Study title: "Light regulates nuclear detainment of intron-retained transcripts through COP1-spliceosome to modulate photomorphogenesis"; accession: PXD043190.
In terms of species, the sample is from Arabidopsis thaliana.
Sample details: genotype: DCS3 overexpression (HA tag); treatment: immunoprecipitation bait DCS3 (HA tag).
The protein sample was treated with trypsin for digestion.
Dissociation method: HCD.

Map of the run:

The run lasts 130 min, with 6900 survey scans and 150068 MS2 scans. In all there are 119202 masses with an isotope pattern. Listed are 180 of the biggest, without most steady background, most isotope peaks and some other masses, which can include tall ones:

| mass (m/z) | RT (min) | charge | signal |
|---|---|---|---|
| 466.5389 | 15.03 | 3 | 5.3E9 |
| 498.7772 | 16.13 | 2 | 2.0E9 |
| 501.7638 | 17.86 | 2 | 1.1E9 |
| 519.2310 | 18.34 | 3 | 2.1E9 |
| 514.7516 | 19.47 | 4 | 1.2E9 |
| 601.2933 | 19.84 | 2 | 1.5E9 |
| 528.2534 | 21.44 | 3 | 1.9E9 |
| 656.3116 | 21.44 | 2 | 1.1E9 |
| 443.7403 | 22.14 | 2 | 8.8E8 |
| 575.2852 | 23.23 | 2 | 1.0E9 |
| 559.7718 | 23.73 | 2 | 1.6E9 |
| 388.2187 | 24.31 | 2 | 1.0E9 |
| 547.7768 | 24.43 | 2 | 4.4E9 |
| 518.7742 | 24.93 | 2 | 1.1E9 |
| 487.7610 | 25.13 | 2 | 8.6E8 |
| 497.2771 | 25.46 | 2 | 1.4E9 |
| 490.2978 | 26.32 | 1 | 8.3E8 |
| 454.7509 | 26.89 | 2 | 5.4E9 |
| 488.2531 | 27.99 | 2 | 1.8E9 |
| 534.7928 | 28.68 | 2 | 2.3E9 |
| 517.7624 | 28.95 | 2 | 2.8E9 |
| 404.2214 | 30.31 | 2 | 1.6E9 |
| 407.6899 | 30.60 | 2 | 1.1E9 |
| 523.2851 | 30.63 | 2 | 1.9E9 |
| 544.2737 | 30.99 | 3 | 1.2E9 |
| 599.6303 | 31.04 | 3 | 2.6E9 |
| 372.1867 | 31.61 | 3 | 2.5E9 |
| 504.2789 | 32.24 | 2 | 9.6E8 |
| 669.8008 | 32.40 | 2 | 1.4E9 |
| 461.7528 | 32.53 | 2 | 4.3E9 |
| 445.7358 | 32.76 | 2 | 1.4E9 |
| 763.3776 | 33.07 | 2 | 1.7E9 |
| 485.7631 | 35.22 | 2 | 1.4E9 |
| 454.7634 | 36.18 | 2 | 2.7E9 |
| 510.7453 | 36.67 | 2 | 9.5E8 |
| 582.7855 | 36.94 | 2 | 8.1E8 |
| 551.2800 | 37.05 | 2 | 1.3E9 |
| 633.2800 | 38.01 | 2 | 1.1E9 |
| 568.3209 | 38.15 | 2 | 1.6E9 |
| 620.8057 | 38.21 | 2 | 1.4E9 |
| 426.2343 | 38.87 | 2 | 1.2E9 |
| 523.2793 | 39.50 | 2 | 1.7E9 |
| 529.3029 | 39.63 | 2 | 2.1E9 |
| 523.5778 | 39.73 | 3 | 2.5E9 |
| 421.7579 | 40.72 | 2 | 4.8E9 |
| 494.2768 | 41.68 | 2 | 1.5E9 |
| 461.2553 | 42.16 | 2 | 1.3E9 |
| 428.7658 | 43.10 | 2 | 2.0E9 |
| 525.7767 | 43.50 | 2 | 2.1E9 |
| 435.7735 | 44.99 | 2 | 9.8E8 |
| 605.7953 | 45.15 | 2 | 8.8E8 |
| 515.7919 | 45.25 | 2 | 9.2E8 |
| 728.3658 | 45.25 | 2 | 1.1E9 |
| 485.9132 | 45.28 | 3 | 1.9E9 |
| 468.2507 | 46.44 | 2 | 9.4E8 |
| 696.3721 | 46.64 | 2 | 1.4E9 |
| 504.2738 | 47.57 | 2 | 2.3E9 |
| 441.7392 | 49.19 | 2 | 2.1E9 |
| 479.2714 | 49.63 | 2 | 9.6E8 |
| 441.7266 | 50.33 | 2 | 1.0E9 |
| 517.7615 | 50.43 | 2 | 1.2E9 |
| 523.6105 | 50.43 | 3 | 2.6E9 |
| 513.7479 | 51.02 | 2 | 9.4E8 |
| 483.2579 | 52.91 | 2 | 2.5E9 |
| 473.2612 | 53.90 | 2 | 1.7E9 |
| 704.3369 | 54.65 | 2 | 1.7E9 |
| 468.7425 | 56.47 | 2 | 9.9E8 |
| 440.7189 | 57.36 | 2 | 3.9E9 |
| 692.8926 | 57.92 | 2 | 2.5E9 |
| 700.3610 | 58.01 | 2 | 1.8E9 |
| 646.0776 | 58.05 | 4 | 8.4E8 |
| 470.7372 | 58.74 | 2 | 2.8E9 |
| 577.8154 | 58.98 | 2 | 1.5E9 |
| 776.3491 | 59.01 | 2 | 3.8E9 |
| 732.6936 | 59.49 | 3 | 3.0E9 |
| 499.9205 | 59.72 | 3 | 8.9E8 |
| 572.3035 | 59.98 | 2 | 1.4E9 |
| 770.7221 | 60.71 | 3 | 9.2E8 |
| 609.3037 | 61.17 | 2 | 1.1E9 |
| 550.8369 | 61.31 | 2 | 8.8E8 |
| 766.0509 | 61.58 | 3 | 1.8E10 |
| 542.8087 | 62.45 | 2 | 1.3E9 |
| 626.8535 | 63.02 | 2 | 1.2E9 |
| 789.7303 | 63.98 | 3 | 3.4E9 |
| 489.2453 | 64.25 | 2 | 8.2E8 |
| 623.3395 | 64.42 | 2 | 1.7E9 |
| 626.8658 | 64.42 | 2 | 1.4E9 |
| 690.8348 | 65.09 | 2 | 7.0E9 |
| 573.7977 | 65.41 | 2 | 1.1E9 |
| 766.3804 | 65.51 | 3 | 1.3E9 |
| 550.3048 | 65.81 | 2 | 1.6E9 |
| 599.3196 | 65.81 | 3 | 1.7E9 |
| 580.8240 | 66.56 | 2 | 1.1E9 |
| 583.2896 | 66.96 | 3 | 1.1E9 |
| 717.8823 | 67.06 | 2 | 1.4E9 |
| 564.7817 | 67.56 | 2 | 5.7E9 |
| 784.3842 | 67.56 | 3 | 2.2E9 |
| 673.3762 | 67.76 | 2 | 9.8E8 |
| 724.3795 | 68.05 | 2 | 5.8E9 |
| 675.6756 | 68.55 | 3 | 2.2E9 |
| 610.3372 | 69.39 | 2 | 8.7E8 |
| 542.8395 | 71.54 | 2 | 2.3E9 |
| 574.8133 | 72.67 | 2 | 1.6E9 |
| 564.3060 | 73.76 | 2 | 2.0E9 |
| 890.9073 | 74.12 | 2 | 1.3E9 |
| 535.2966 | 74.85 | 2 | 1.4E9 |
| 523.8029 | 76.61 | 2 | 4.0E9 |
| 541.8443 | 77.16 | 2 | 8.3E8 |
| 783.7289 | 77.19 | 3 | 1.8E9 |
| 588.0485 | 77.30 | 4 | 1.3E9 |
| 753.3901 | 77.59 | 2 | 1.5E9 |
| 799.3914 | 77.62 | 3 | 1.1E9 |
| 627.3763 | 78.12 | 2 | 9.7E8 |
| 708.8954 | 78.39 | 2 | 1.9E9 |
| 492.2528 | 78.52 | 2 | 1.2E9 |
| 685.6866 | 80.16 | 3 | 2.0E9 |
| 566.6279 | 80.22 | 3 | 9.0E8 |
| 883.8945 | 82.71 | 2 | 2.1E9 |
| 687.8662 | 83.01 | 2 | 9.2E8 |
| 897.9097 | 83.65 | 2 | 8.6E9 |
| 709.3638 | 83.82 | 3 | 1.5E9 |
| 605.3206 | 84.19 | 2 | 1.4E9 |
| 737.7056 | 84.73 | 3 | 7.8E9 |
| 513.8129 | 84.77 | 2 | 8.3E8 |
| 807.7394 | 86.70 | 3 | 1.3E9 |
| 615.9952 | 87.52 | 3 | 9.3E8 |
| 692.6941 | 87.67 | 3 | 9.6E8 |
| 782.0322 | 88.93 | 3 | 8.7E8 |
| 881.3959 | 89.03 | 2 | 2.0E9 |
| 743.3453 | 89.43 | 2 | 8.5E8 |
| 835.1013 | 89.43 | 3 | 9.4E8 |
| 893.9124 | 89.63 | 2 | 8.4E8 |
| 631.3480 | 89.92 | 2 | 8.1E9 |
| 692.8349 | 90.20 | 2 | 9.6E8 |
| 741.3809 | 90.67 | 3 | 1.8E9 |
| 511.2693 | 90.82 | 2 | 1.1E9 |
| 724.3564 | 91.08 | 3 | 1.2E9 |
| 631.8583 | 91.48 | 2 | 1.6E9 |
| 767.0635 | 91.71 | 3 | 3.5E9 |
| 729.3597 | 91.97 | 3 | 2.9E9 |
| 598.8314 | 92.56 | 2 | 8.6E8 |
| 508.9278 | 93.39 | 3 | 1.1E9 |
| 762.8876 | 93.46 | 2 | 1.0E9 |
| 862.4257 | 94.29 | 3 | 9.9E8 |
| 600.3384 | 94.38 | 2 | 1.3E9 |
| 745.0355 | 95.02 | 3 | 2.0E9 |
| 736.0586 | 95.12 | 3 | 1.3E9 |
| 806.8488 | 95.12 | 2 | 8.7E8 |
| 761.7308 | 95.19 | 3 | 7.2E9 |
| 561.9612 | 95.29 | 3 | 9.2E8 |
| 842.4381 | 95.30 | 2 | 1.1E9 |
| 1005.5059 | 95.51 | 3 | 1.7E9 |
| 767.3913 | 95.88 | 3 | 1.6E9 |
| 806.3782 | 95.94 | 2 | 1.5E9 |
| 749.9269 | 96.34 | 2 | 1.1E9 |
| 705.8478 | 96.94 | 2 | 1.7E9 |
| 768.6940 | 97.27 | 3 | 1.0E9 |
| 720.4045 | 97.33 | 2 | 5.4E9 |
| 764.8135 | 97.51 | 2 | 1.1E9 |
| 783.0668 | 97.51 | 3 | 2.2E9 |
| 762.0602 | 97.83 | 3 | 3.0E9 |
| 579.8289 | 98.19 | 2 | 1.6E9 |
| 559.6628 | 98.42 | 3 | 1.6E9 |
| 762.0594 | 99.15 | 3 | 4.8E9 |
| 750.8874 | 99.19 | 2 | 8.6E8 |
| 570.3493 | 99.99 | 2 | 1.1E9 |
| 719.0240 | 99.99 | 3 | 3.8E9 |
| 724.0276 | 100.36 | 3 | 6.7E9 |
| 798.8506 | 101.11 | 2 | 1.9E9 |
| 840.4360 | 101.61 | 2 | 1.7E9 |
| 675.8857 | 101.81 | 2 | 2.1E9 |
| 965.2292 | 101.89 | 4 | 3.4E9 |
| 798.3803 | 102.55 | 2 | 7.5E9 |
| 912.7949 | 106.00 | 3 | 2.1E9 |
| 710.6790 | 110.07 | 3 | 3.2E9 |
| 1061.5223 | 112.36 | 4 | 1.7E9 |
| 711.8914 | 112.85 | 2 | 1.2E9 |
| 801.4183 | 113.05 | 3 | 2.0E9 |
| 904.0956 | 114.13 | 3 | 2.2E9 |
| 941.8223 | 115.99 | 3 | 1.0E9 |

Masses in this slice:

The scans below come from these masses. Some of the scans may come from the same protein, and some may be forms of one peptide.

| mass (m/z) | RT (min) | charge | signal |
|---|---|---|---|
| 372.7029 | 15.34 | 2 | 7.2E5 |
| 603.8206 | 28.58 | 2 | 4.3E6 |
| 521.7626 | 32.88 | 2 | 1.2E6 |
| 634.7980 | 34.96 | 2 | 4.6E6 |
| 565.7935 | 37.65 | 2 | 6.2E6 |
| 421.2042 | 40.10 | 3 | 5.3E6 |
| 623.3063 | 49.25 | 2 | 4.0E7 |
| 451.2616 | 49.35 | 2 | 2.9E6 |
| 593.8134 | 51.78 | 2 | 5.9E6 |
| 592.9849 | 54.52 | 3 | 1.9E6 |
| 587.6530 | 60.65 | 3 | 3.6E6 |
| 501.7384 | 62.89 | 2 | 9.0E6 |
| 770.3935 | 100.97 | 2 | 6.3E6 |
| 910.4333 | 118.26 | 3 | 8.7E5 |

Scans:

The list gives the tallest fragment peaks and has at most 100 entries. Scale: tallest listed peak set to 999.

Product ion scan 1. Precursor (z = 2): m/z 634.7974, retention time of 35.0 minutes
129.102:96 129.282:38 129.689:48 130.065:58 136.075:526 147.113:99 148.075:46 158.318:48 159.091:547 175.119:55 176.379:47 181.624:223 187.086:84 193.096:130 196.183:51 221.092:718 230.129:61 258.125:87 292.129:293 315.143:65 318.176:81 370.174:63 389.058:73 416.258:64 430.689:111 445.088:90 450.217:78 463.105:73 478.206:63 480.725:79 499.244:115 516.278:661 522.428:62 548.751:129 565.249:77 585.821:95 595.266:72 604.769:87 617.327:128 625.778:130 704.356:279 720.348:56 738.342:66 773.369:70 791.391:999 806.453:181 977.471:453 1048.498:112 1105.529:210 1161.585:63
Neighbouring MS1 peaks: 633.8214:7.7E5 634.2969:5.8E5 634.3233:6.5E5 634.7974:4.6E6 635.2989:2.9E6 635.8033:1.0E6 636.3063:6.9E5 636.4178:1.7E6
Labelled peaks:
- y1-H2O+, 129.102
- Imm-Y, 136.075
- y1+, 147.113
- Imm-W, 159.091
- a2+, 193.096
- b2+, 221.092
- int. AW-CO, 230.129
- int. AW, 258.125
- b3+, 292.129
- int. GAW, 315.143
- y3+, 318.176
- int. PTGN, 370.174
- b4+, 478.206
- y9-NH3++, 480.725
- y5-NH3+, 499.244
- y5+, 516.278
- b5+, 565.249
- y6+, 617.327
- y7+, 704.356
- y8-H2O+, 773.369
- y8+, 791.391
- y9+, 977.471
- y10+, 1048.498
- y11+, 1105.529
Top hit: YGAWSSTPTGNK
Posterior probability: 0.99
Source protein: YTH domain-containing protein ECT1 (ECT1, Q3MK94)

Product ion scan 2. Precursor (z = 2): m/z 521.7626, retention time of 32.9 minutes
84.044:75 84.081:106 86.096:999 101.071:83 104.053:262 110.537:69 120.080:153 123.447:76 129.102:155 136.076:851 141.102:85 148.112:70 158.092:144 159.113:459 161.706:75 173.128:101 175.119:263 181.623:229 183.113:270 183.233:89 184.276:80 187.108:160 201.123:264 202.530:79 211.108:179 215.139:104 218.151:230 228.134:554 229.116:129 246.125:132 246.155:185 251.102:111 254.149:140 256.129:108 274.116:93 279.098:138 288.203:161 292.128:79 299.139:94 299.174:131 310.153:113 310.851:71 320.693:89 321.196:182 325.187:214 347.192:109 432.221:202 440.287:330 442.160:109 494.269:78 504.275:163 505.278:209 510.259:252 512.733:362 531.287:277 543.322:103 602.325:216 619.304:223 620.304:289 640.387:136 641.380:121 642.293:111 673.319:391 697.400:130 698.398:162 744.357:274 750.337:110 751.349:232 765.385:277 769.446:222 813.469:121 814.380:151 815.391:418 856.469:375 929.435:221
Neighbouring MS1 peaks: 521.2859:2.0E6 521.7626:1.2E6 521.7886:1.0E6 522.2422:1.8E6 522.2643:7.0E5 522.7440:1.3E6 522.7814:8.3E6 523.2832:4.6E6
Labelled peaks:
- Imm-E-H2O, 84.044
- Imm-K-NH3, 84.081
- Imm-L/I, 86.096
- y1-H2O+, 129.102
- Imm-Y, 136.076
- y2-NH3+, 201.123
- b2-NH3+, 211.108
- y2+, 218.151
- b2+, 228.134
- b3+, 299.174
- y3+, 347.192
- y4+, 510.259
- y5+, 673.319
- y6+, 744.357
- y7+, 815.391
- y8+, 929.435
Top hit: LNAAYYEAK
Posterior probability: 0.99
Source protein: YTH domain-containing protein ECT1 (ECT1, Q3MK94)
Another precursor seems to contribute: YDYAVGEAR (2+), giving y1+ 175.119, y2+ 246.155, b2+ 279.098, y4+ 432.221, b3+ 442.160, y5+ 531.287, y6+ 602.325, y7+ 765.385

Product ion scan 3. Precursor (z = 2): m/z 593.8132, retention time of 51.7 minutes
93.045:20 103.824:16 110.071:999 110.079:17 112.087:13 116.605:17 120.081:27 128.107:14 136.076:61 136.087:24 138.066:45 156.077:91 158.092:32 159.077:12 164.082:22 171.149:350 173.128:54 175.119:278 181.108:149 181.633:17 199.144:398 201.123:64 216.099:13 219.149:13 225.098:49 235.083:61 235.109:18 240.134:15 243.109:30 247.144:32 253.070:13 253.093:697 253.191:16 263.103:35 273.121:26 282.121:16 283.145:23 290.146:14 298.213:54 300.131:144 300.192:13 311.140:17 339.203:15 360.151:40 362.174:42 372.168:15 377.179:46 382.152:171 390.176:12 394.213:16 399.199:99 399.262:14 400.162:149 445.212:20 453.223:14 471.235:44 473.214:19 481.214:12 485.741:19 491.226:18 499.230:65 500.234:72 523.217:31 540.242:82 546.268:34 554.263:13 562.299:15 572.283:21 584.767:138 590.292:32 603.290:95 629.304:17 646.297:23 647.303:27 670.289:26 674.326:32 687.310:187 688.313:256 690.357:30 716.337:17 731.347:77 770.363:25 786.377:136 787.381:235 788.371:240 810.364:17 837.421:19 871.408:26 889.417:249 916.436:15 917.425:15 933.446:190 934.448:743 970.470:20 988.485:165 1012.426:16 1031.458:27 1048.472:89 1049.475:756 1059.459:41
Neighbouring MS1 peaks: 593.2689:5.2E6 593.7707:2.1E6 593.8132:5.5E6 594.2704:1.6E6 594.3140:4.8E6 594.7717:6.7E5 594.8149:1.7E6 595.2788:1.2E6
Labelled peaks:
- Imm-H, 110.071
- Imm-F, 120.081
- y1-H2O+, 138.066
- y1+, 156.077
- a2+, 171.149
- b2+, 199.144
- int. TGG, 216.099
- y2-H2O+, 225.098
- y2+, 243.109
- y3-H2O+, 282.121
- b3+, 298.213
- y3+, 300.131
- int. VVT, 300.192
- y4+, 399.199
- b4+, 399.262
- y10++, 445.212
- y11-H2O++, 485.741
- y5+, 546.268
- y6+, 603.290
- y7+, 674.326
- y8+, 731.347
- y9-H2O+, 770.363
- y9+, 788.371
- y10-H2O+, 871.408
- y10+, 889.417
- y11-H2O+, 970.470
- y11+, 988.485
Top hit: VVVTGGAGFVGSH
Posterior probability: 0.99
Source protein: UDP-glucuronic acid decarboxylase 2 (UXS2, Q9LZI2) (or a close relative)

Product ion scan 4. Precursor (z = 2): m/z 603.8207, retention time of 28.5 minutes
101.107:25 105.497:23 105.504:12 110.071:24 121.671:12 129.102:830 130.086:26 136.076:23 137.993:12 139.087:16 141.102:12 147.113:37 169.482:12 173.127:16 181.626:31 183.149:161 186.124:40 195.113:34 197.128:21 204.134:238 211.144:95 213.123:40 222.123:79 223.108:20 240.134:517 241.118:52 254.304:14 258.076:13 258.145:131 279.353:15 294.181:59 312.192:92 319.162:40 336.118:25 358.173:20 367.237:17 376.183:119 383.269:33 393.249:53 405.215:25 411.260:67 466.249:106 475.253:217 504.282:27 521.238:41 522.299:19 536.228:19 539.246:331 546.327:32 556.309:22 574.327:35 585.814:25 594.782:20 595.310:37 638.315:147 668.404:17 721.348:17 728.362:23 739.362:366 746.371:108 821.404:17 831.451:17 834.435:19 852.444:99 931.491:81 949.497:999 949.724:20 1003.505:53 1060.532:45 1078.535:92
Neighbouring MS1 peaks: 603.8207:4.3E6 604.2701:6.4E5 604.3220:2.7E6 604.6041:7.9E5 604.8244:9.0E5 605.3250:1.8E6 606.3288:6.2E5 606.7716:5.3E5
Labelled peaks:
- a1+, 101.107
- y1-H2O+, 129.102
- y1-NH3+, 130.086
- Imm-Y, 136.076
- y1+, 147.113
- int. PL-CO, 183.149
- y2-H2O+, 186.124
- y2+, 204.134
- int. PL, 211.144
- b2-H2O+, 240.134
- b2-NH3+, 241.118
- b2+, 258.145
- int. PLT-H2O, 294.181
- int. PLT, 312.192
- y3+, 319.162
- int. YGD, 336.118
- y4-H2O+, 358.173
- y4+, 376.183
- int. PLTV, 411.260
- y9-H2O++, 466.249
- y9++, 475.253
- y5-H2O+, 521.238
- y5+, 539.246
- int. PLTVY, 574.327
- precursor-NH3++, 595.310
- y6+, 638.315
- b6+, 668.404
- y7-H2O+, 721.348
- y7+, 739.362
- y8-H2O+, 834.435
- y8+, 852.444
- y9-H2O+, 931.491
- y9+, 949.497
- b9+, 1003.505
- b10+, 1060.532
- y10+, 1078.535
Top hit: KEPLTVYGDGK
Posterior probability: 0.99
Source protein: UDP-glucuronic acid decarboxylase 2 (UXS2, Q9LZI2) (or a close relative)

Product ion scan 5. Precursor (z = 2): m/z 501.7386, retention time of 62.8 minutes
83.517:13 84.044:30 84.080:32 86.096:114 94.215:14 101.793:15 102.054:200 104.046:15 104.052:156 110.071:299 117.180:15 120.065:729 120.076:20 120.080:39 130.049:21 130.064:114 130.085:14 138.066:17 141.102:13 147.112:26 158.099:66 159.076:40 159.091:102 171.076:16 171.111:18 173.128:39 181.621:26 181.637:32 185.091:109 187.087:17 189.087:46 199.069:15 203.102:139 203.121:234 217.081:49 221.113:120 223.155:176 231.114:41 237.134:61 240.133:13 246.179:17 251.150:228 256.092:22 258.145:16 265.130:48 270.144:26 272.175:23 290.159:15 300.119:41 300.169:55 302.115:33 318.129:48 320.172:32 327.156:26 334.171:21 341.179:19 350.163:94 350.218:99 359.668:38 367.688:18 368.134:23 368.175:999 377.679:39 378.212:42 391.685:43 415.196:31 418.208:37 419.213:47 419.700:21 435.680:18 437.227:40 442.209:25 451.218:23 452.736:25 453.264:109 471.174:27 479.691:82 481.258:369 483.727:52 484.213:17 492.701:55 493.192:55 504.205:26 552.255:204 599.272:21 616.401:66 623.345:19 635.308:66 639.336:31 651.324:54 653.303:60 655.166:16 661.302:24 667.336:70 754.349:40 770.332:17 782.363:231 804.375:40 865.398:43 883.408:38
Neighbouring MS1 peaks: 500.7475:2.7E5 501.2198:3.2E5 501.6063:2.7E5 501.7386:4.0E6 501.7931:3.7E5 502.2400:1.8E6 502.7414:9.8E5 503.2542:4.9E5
Labelled peaks:
- Imm-L/I, 86.096
- y1-H2O+, 102.054
- Imm-M, 104.052
- Imm-H, 110.071
- y1+, 120.065
- Imm-W, 159.091
- int. DT-CO, 189.087
- int. DT-H2O, 199.069
- y2-H2O+, 203.102
- a2+, 203.121
- int. DT, 217.081
- y2+, 221.113
- int. HI-CO, 223.155
- b2+, 231.114
- int. VH, 237.134
- int. HI, 251.150
- int. IW-CO, 272.175
- int. IW, 300.169
- int. WD, 302.115
- y3-H2O+, 318.129
- b5++, 334.171
- b3-H2O+, 350.163
- int. VHI, 350.218
- b3+, 368.175
- y6-H2O++, 377.679
- b6++, 391.685
- int. IWD, 415.196
- int. HIW, 437.227
- b7++, 442.209
- a4+, 453.264
- b4+, 481.258
- y4-H2O+, 504.205
- int. HIWD, 552.255
- y5+, 635.308
- b5+, 667.336
- y6-H2O+, 754.349
- b6+, 782.363
- b7-H2O+, 865.398
- b7+, 883.408
Top hit: MVHIWDTT
Posterior probability: 0.98
Source protein: At2g43770 (At2g43770, O22826)

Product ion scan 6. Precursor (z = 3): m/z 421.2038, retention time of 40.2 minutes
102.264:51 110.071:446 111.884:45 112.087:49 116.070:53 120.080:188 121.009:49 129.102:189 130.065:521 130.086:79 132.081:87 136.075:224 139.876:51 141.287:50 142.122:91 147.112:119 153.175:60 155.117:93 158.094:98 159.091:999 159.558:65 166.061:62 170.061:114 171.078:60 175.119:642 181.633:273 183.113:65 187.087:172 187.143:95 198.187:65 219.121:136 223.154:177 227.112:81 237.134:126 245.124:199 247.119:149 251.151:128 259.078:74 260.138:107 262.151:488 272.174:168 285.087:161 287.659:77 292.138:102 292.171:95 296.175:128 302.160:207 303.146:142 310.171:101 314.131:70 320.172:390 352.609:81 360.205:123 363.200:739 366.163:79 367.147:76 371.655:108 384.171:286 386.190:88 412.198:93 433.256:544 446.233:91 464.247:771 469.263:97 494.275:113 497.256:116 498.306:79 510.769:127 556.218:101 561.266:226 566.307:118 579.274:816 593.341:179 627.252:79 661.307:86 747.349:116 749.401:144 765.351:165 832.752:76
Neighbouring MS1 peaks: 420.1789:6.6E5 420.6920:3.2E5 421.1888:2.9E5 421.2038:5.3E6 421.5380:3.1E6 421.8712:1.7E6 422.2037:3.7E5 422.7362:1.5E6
Labelled peaks:
- Imm-H, 110.071
- Imm-R-NH3, 112.087
- y1-NH3+, 158.094
- Imm-W, 159.091
- y1+, 175.119
- b2-CH4SO+, 183.113
- int. HI-CO, 223.154
- int. VH, 237.134
- y2-NH3+, 245.124
- int. HI, 251.151
- y2+, 262.151
- b3-CH4SO+, 320.172
- y3+, 363.200
- b3-H2O+, 366.163
- b3+, 384.171
- b4-CH4SO+, 433.256
- y4-H2O+, 446.233
- y4+, 464.247
- a4+, 469.263
- b4+, 497.256
- y5-H2O+, 561.266
- y5+, 579.274
- y6-H2O+, 747.349
- y6+, 765.351
Top hit: M[Oxidation]VHIWDTTSR
Posterior probability: 0.99
Source protein: At2g43770 (At2g43770, O22826)

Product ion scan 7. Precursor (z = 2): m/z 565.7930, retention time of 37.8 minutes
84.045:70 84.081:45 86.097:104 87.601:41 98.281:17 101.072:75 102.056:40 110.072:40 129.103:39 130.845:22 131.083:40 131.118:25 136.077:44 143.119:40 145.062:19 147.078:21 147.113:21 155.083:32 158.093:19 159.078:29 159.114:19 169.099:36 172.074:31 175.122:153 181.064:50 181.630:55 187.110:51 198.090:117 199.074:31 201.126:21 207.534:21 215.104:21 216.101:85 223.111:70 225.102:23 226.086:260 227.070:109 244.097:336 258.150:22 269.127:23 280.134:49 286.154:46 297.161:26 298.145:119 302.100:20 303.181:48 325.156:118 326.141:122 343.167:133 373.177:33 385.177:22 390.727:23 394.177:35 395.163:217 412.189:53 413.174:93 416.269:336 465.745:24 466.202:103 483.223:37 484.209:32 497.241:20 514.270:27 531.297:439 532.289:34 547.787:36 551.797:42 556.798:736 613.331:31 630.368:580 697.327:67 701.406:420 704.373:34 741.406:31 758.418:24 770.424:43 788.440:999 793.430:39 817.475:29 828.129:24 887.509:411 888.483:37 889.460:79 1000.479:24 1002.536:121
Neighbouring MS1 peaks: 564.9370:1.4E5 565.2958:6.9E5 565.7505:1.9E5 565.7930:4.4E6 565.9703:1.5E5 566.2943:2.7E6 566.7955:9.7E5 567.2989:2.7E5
Labelled peaks:
- Imm-Q-NH3, 84.045
- Imm-L/I, 86.097
- a1+, 101.072
- int. SA-CO, 131.083
- y1-NH3+, 158.093
- int. SA, 159.078
- int. VS-CO, 159.114
- int. VS-H2O, 169.099
- y1+, 175.122
- int. VS, 187.110
- int. DV, 215.104
- a2+, 216.101
- b2-H2O+, 226.086
- b2-NH3+, 227.070
- b2+, 244.097
- int. VSA, 258.150
- y2-NH3+, 286.154
- y2+, 303.181
- b3-H2O+, 325.156
- b3-NH3+, 326.141
- b3+, 343.167
- int. DVSA, 373.177
- b4-H2O+, 412.189
- b4-NH3+, 413.174
- y3+, 416.269
- b5-H2O+, 483.223
- b5-NH3+, 484.209
- y4-NH3+, 514.270
- y4+, 531.297
- precursor-H2O++, 556.798
- y5+, 630.368
- b7-H2O+, 697.327
- y6+, 701.406
- y7-H2O+, 770.424
- y7+, 788.440
- y8+, 887.509
- y9+, 1002.536
Top hit: QDVSAVDLQR
Posterior probability: 0.99
Source protein: YTH domain-containing protein ECT1 (ECT1, Q3MK94)

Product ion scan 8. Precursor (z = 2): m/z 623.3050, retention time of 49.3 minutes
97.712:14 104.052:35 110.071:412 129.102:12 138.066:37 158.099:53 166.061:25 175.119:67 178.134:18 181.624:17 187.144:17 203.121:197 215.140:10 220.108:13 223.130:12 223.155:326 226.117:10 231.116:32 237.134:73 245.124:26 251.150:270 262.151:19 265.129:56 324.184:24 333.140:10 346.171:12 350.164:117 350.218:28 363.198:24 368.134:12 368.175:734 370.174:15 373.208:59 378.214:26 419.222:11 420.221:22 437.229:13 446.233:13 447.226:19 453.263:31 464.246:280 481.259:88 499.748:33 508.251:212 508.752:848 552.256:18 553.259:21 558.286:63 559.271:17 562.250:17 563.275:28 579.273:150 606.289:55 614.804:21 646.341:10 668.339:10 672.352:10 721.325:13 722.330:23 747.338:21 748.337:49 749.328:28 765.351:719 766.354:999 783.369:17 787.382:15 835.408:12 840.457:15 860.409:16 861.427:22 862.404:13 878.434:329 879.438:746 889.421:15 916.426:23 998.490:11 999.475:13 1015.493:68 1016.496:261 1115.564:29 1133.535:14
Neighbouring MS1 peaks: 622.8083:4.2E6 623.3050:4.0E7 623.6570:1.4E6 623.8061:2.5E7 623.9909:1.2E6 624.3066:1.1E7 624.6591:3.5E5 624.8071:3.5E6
Against scan 6, the neutral mass is about 15.99 Da lighter. Recurring here: scan 6's y1+, y2+, y3+, y4+, y5+ and y6+. Moved by the same mass: scan 6's b3+ to 368.175, b4+ to 481.259.
Labelled peaks:
- Imm-M, 104.052
- Imm-H, 110.071
- y1+, 175.119
- a2+, 203.121
- int. HI-CO, 223.155
- b2+, 231.116
- int. VH, 237.134
- y2-NH3+, 245.124
- int. HI, 251.150
- y2+, 262.151
- y3-NH3+, 346.171
- b3-H2O+, 350.164
- int. VHI, 350.218
- y3+, 363.198
- b3+, 368.175
- int. HIW, 437.229
- y4-H2O+, 446.233
- a4+, 453.263
- y4+, 464.246
- b4+, 481.259
- y8++, 508.251
- int. HIWD, 552.256
- y5-NH3+, 562.250
- y5+, 579.273
- y6-H2O+, 747.338
- y6+, 765.351
- y7+, 878.434
- y8+, 1015.493
Top hit: MVHIWDTTSR
Posterior probability: 0.99
Source protein: At2g43770 (At2g43770, O22826)

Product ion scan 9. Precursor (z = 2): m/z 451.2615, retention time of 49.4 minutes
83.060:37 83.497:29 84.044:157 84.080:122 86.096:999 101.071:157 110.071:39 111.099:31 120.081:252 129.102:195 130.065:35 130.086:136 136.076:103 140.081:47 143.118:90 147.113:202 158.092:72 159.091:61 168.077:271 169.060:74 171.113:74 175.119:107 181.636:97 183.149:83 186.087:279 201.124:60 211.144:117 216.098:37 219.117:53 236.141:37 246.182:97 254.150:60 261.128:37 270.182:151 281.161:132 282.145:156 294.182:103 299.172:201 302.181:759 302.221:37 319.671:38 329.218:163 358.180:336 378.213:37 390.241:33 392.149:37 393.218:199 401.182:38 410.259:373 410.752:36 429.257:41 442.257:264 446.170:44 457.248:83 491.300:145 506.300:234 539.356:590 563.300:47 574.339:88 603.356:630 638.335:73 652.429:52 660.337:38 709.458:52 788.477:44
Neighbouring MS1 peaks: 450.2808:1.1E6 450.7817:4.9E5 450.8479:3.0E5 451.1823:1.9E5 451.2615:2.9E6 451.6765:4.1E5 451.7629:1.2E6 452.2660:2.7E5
Labelled peaks:
- Imm-Q-NH3, 84.044
- Imm-K-NH3, 84.080
- Imm-L/I, 86.096
- a1+, 101.071
- y1-H2O+, 129.102
- y1-NH3+, 130.086
- int. GL-CO, 143.118
- y1+, 147.113
- a2+, 158.092
- b2-H2O+, 168.077
- b2-NH3+, 169.060
- int. GL, 171.113
- int. LP-CO, 183.149
- b2+, 186.087
- int. LP, 211.144
- y2+, 246.182
- int. LM[Oxidation], 261.128
- y5-CH4SO++, 270.182
- b3-H2O+, 281.161
- b3-NH3+, 282.145
- b3+, 299.172
- y5++, 302.181
- y3-CH4SO+, 329.218
- int. PLM[Oxidation], 358.180
- b4-H2O+, 378.213
- y3+, 393.218
- precursor-H2O++, 442.257
- int. PLM[Oxidation]V, 457.248
- b5-H2O+, 491.300
- y4+, 506.300
- y5-CH4SO+, 539.356
- y5+, 603.356
- b6-H2O+, 638.335
- y7-CH4SO+, 709.458
Top hit: QGLPLM[Oxidation]VK
Posterior probability: 0.99
Source protein: UDP-glucuronic acid decarboxylase 2 (UXS2, Q9LZI2) (or a close relative)

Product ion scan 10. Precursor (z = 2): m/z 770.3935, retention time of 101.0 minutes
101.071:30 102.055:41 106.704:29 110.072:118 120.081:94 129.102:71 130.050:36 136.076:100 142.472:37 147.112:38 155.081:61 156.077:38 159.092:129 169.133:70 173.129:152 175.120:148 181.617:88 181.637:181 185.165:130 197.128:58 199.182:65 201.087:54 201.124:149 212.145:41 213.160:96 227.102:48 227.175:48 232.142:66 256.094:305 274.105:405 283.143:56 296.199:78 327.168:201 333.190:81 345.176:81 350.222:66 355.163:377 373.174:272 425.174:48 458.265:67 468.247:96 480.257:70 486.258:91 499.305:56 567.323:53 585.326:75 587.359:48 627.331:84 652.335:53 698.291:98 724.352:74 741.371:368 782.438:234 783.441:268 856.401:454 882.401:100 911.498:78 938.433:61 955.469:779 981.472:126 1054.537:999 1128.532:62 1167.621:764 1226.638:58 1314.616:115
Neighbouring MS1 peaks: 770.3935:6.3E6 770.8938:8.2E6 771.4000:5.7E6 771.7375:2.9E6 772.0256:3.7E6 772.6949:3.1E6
Labelled peaks:
- Imm-F, 120.081
- int. TV-CO, 173.129
- y1+, 175.120
- int. VI-CO, 185.165
- int. TV, 201.124
- int. VI, 213.160
- y2+, 232.142
- b3-H2O+, 256.094
- b3+, 274.105
- y3+, 333.190
- a4+, 345.176
- b4-H2O+, 355.163
- b4+, 373.174
- a5+, 458.265
- b5-H2O+, 468.247
- y4+, 480.257
- b5+, 486.258
- b6+, 585.326
- y5+, 627.331
- y6-NH3+, 724.352
- y6+, 741.371
- y7+, 856.401
- y8-NH3+, 938.433
- y8+, 955.469
- y9+, 1054.537
- y10+, 1167.621
Top hit: GDTVIVVDNFFTGR
Posterior probability: 0.99
Source protein: UDP-glucuronic acid decarboxylase 2 (UXS2, Q9LZI2)

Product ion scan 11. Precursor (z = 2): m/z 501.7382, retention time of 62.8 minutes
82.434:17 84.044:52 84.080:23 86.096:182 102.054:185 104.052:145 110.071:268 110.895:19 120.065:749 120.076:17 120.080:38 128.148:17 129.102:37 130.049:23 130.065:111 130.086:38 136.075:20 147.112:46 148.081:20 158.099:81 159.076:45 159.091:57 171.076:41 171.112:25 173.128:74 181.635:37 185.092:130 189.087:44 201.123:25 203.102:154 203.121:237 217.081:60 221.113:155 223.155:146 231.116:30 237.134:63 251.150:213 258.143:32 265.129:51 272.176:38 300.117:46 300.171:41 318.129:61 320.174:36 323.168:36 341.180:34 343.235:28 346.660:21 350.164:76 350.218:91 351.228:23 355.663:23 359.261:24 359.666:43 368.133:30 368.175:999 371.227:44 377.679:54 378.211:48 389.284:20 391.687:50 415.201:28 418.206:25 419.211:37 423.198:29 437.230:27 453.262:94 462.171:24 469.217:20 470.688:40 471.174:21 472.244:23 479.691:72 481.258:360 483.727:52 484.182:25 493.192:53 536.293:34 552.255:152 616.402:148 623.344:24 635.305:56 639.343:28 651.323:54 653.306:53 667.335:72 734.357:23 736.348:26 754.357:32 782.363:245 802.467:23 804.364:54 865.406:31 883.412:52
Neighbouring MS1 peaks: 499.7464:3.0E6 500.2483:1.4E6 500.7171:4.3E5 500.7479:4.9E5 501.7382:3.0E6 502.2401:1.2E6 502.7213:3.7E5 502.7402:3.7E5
Same precursor as scan 5 and at about the same time. The peaks in common include scan 5's b4+, b5+, b6+, b6++, b7+, y1+, y2+ and y5+.
Labelled peaks:
- Imm-L/I, 86.096
- y1-H2O+, 102.054
- Imm-M, 104.052
- Imm-H, 110.071
- y1+, 120.065
- Imm-W, 159.091
- int. DT-CO, 189.087
- y2-H2O+, 203.102
- a2+, 203.121
- int. DT, 217.081
- y2+, 221.113
- int. HI-CO, 223.155
- b2+, 231.116
- int. VH, 237.134
- int. HI, 251.150
- int. IW-CO, 272.176
- int. IW, 300.171
- y3-H2O+, 318.129
- b3-H2O+, 350.164
- int. VHI, 350.218
- b3+, 368.175
- y6-H2O++, 377.679
- b6++, 391.687
- int. HIW, 437.230
- a4+, 453.262
- b4+, 481.258
- int. VHIW, 536.293
- int. HIWD, 552.255
- y5+, 635.305
- a5+, 639.343
- b5+, 667.335
- y6-H2O+, 754.357
- b6+, 782.363
- b7-H2O+, 865.406
- b7+, 883.412
Top hit: MVHIWDTT
Posterior probability: 0.98
Source protein: At2g43770 (At2g43770, O22826)

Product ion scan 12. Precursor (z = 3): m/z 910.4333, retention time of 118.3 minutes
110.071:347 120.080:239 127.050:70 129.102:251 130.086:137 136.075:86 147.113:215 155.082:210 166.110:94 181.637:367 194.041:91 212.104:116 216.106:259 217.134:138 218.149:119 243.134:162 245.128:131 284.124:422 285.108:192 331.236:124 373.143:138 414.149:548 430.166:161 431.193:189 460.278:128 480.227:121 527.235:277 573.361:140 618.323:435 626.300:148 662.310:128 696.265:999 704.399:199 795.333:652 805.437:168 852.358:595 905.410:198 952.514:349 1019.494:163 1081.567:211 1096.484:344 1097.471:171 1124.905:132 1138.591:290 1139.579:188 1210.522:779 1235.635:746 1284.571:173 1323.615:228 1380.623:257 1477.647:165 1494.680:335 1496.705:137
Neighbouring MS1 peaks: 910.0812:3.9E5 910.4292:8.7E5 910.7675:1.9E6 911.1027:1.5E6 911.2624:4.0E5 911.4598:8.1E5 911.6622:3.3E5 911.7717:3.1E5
Labelled peaks: no assignments
Top hit: no peptide assigned

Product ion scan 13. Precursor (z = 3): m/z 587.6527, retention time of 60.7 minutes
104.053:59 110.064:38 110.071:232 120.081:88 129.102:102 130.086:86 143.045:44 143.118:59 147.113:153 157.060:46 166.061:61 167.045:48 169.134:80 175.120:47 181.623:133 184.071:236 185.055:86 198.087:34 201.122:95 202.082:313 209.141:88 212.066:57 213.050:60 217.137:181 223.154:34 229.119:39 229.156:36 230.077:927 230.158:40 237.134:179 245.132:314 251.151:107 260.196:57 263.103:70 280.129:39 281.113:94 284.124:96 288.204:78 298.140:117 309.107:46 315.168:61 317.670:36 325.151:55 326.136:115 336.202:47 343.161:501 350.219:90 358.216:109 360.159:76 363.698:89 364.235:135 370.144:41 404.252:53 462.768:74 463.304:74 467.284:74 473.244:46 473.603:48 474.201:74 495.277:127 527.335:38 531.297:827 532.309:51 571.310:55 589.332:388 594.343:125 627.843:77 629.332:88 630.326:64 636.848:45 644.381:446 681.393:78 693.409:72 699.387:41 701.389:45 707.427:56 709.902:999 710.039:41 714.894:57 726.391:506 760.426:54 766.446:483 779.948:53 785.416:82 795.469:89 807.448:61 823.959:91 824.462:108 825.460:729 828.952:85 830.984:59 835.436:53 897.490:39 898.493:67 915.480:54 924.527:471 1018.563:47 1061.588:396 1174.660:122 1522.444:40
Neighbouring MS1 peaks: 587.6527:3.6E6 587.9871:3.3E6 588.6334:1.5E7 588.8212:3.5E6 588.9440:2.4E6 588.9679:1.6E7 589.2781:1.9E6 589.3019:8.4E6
Labelled peaks:
- Imm-M, 104.053
- Imm-H, 110.071
- y1-H2O+, 129.102
- y1-NH3+, 130.086
- y1+, 147.113
- int. SI, 201.122
- a2+, 202.082
- int. HV-CO, 209.141
- b2-H2O+, 212.066
- b2-NH3+, 213.050
- int. IM-CO, 217.137
- int. IH-CO, 223.154
- int. DI, 229.119
- b2+, 230.077
- int. HV, 237.134
- int. IM, 245.132
- int. IH, 251.151
- y2+, 260.196
- a3+, 315.168
- b3-H2O+, 325.151
- b3-NH3+, 326.136
- int. HVV, 336.202
- b3+, 343.161
- int. IHV, 350.219
- int. IML, 358.216
- int. DIM, 360.159
- y7++, 363.698
- int. LIH, 364.235
- y4+, 404.252
- y9++, 462.768
- int. LIHV, 463.304
- int. DIML, 473.244
- y13+++, 473.603
- b4+, 474.201
- int. MLIH, 495.277
- y10++, 531.297
- y5+, 532.309
- y6+, 589.332
- y12++, 644.381
- y13-NH3++, 701.389
- y13++, 709.902
- y7+, 726.391
- y14++, 766.446
- y8-H2O+, 807.448
- y15++, 823.959
- y15++ isotope, 824.462
- y8+, 825.460
- y9+, 924.527
- y10+, 1061.588
- y11+, 1174.660
Top hit: NDIMLIHVVHGQGSIK
Posterior probability: 0.99
Source protein: ATP synthase protein YMF19 (YMF19, P93303)

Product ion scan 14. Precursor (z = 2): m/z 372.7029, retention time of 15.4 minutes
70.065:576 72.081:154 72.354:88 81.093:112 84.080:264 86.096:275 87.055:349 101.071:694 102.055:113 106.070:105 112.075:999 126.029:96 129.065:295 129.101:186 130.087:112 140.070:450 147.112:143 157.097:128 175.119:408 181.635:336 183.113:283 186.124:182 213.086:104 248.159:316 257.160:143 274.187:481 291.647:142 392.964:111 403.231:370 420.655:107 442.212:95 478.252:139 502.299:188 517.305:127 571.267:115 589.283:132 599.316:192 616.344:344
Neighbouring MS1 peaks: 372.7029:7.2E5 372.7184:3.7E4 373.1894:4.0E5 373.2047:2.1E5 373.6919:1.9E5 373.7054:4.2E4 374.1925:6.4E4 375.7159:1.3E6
Labelled peaks:
- Imm-V, 72.081
- Imm-N, 87.055
- a2+, 101.071
- Imm-E, 102.055
- b2+, 129.065
- y1+, 175.119
- y2-NH3+, 257.160
- y2+, 274.187
- y3+, 403.231
- y4+, 502.299
- y5-NH3+, 599.316
- y5+, 616.344
Top hit: GANVEVR
Posterior probability: 0.85
Source protein: UDP-glucuronic acid decarboxylase 2 (UXS2, Q9LZI2) (or a close relative)

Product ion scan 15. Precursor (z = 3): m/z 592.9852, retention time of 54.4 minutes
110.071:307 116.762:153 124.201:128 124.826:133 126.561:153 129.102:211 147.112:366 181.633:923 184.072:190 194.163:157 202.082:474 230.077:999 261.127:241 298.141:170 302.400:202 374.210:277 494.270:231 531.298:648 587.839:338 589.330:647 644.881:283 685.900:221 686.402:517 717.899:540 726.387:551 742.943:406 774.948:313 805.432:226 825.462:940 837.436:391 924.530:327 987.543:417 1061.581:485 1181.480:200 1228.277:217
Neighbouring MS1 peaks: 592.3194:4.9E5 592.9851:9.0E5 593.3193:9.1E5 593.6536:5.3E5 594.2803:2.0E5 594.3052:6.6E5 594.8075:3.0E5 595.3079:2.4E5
Relative to scan 13, the neutral mass is about 16.00 Da heavier. Shared peaks include scan 13's b2+, y1+, y6+, y7+, y8+, y9+, y10+ and y10++. Shifted by that mass, divided by the ion's charge: scan 13's y13++ to 717.899.
Labelled peaks:
- Imm-H, 110.071
- y1-H2O+, 129.102
- y1+, 147.112
- a2+, 202.082
- b2+, 230.077
- int. IM[Oxidation], 261.127
- int. IM[Oxidation]L, 374.210
- y10++, 531.298
- y11++, 587.839
- y6+, 589.330
- y13-CH4SO++, 685.900
- y13++, 717.899
- y7+, 726.387
- y8+, 825.462
- y9+, 924.530
- y10+, 1061.581
Top hit: NDIM[Oxidation]LIHVVHGQGSIK
Posterior probability: 0.99
Source protein: ATP synthase protein YMF19 (YMF19, P93303)

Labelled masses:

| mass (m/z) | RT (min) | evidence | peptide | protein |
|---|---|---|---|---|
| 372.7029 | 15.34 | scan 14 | GANVEVR | UXS2 (or a close relative) |
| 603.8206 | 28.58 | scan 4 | KEPLTVYGDGK | UXS2 (or a close relative) |
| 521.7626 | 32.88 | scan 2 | LNAAYYEAK | ECT1 |
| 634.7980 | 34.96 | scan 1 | YGAWSSTPTGNK | ECT1 |
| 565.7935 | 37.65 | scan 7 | QDVSAVDLQR | ECT1 |
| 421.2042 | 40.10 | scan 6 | M[Oxidation]VHIWDTTSR | At2g43770 (O22826) |
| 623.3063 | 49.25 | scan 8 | MVHIWDTTSR | At2g43770 (O22826) |
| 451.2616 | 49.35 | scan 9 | QGLPLM[Oxidation]VK | UXS2 (or a close relative) |
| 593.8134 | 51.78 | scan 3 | VVVTGGAGFVGSH | UXS2 (or a close relative) |
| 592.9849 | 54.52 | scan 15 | NDIM[Oxidation]LIHVVHGQGSIK | YMF19 |
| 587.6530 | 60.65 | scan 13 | NDIMLIHVVHGQGSIK | YMF19 |
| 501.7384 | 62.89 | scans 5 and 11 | MVHIWDTT | At2g43770 (O22826) |
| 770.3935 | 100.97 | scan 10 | GDTVIVVDNFFTGR | UXS2 |
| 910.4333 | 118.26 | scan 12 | not assigned | - |

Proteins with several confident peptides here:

- Scans 1, 2 and 7: 3 peptides of YTH domain-containing protein ECT1 (ECT1, Q3MK94). These scans cover residues 223-232, 264-275 and 277-285 of its 428 residues.
- Scans 3, 4, 9, 10 and 14: 5 peptides of UDP-glucuronic acid decarboxylase 2 (UXS2, Q9LZI2). These scans cover residues 121-133, 142-155, 278-284, 314-324 and 412-419 of its 445 residues. 4 of the peptides could also come from a close relative.
- Scans 5, 6, 8 and 11: 2 peptides of At2g43770 (At2g43770, O22826). These scans cover residues 295-304 of its 343 residues.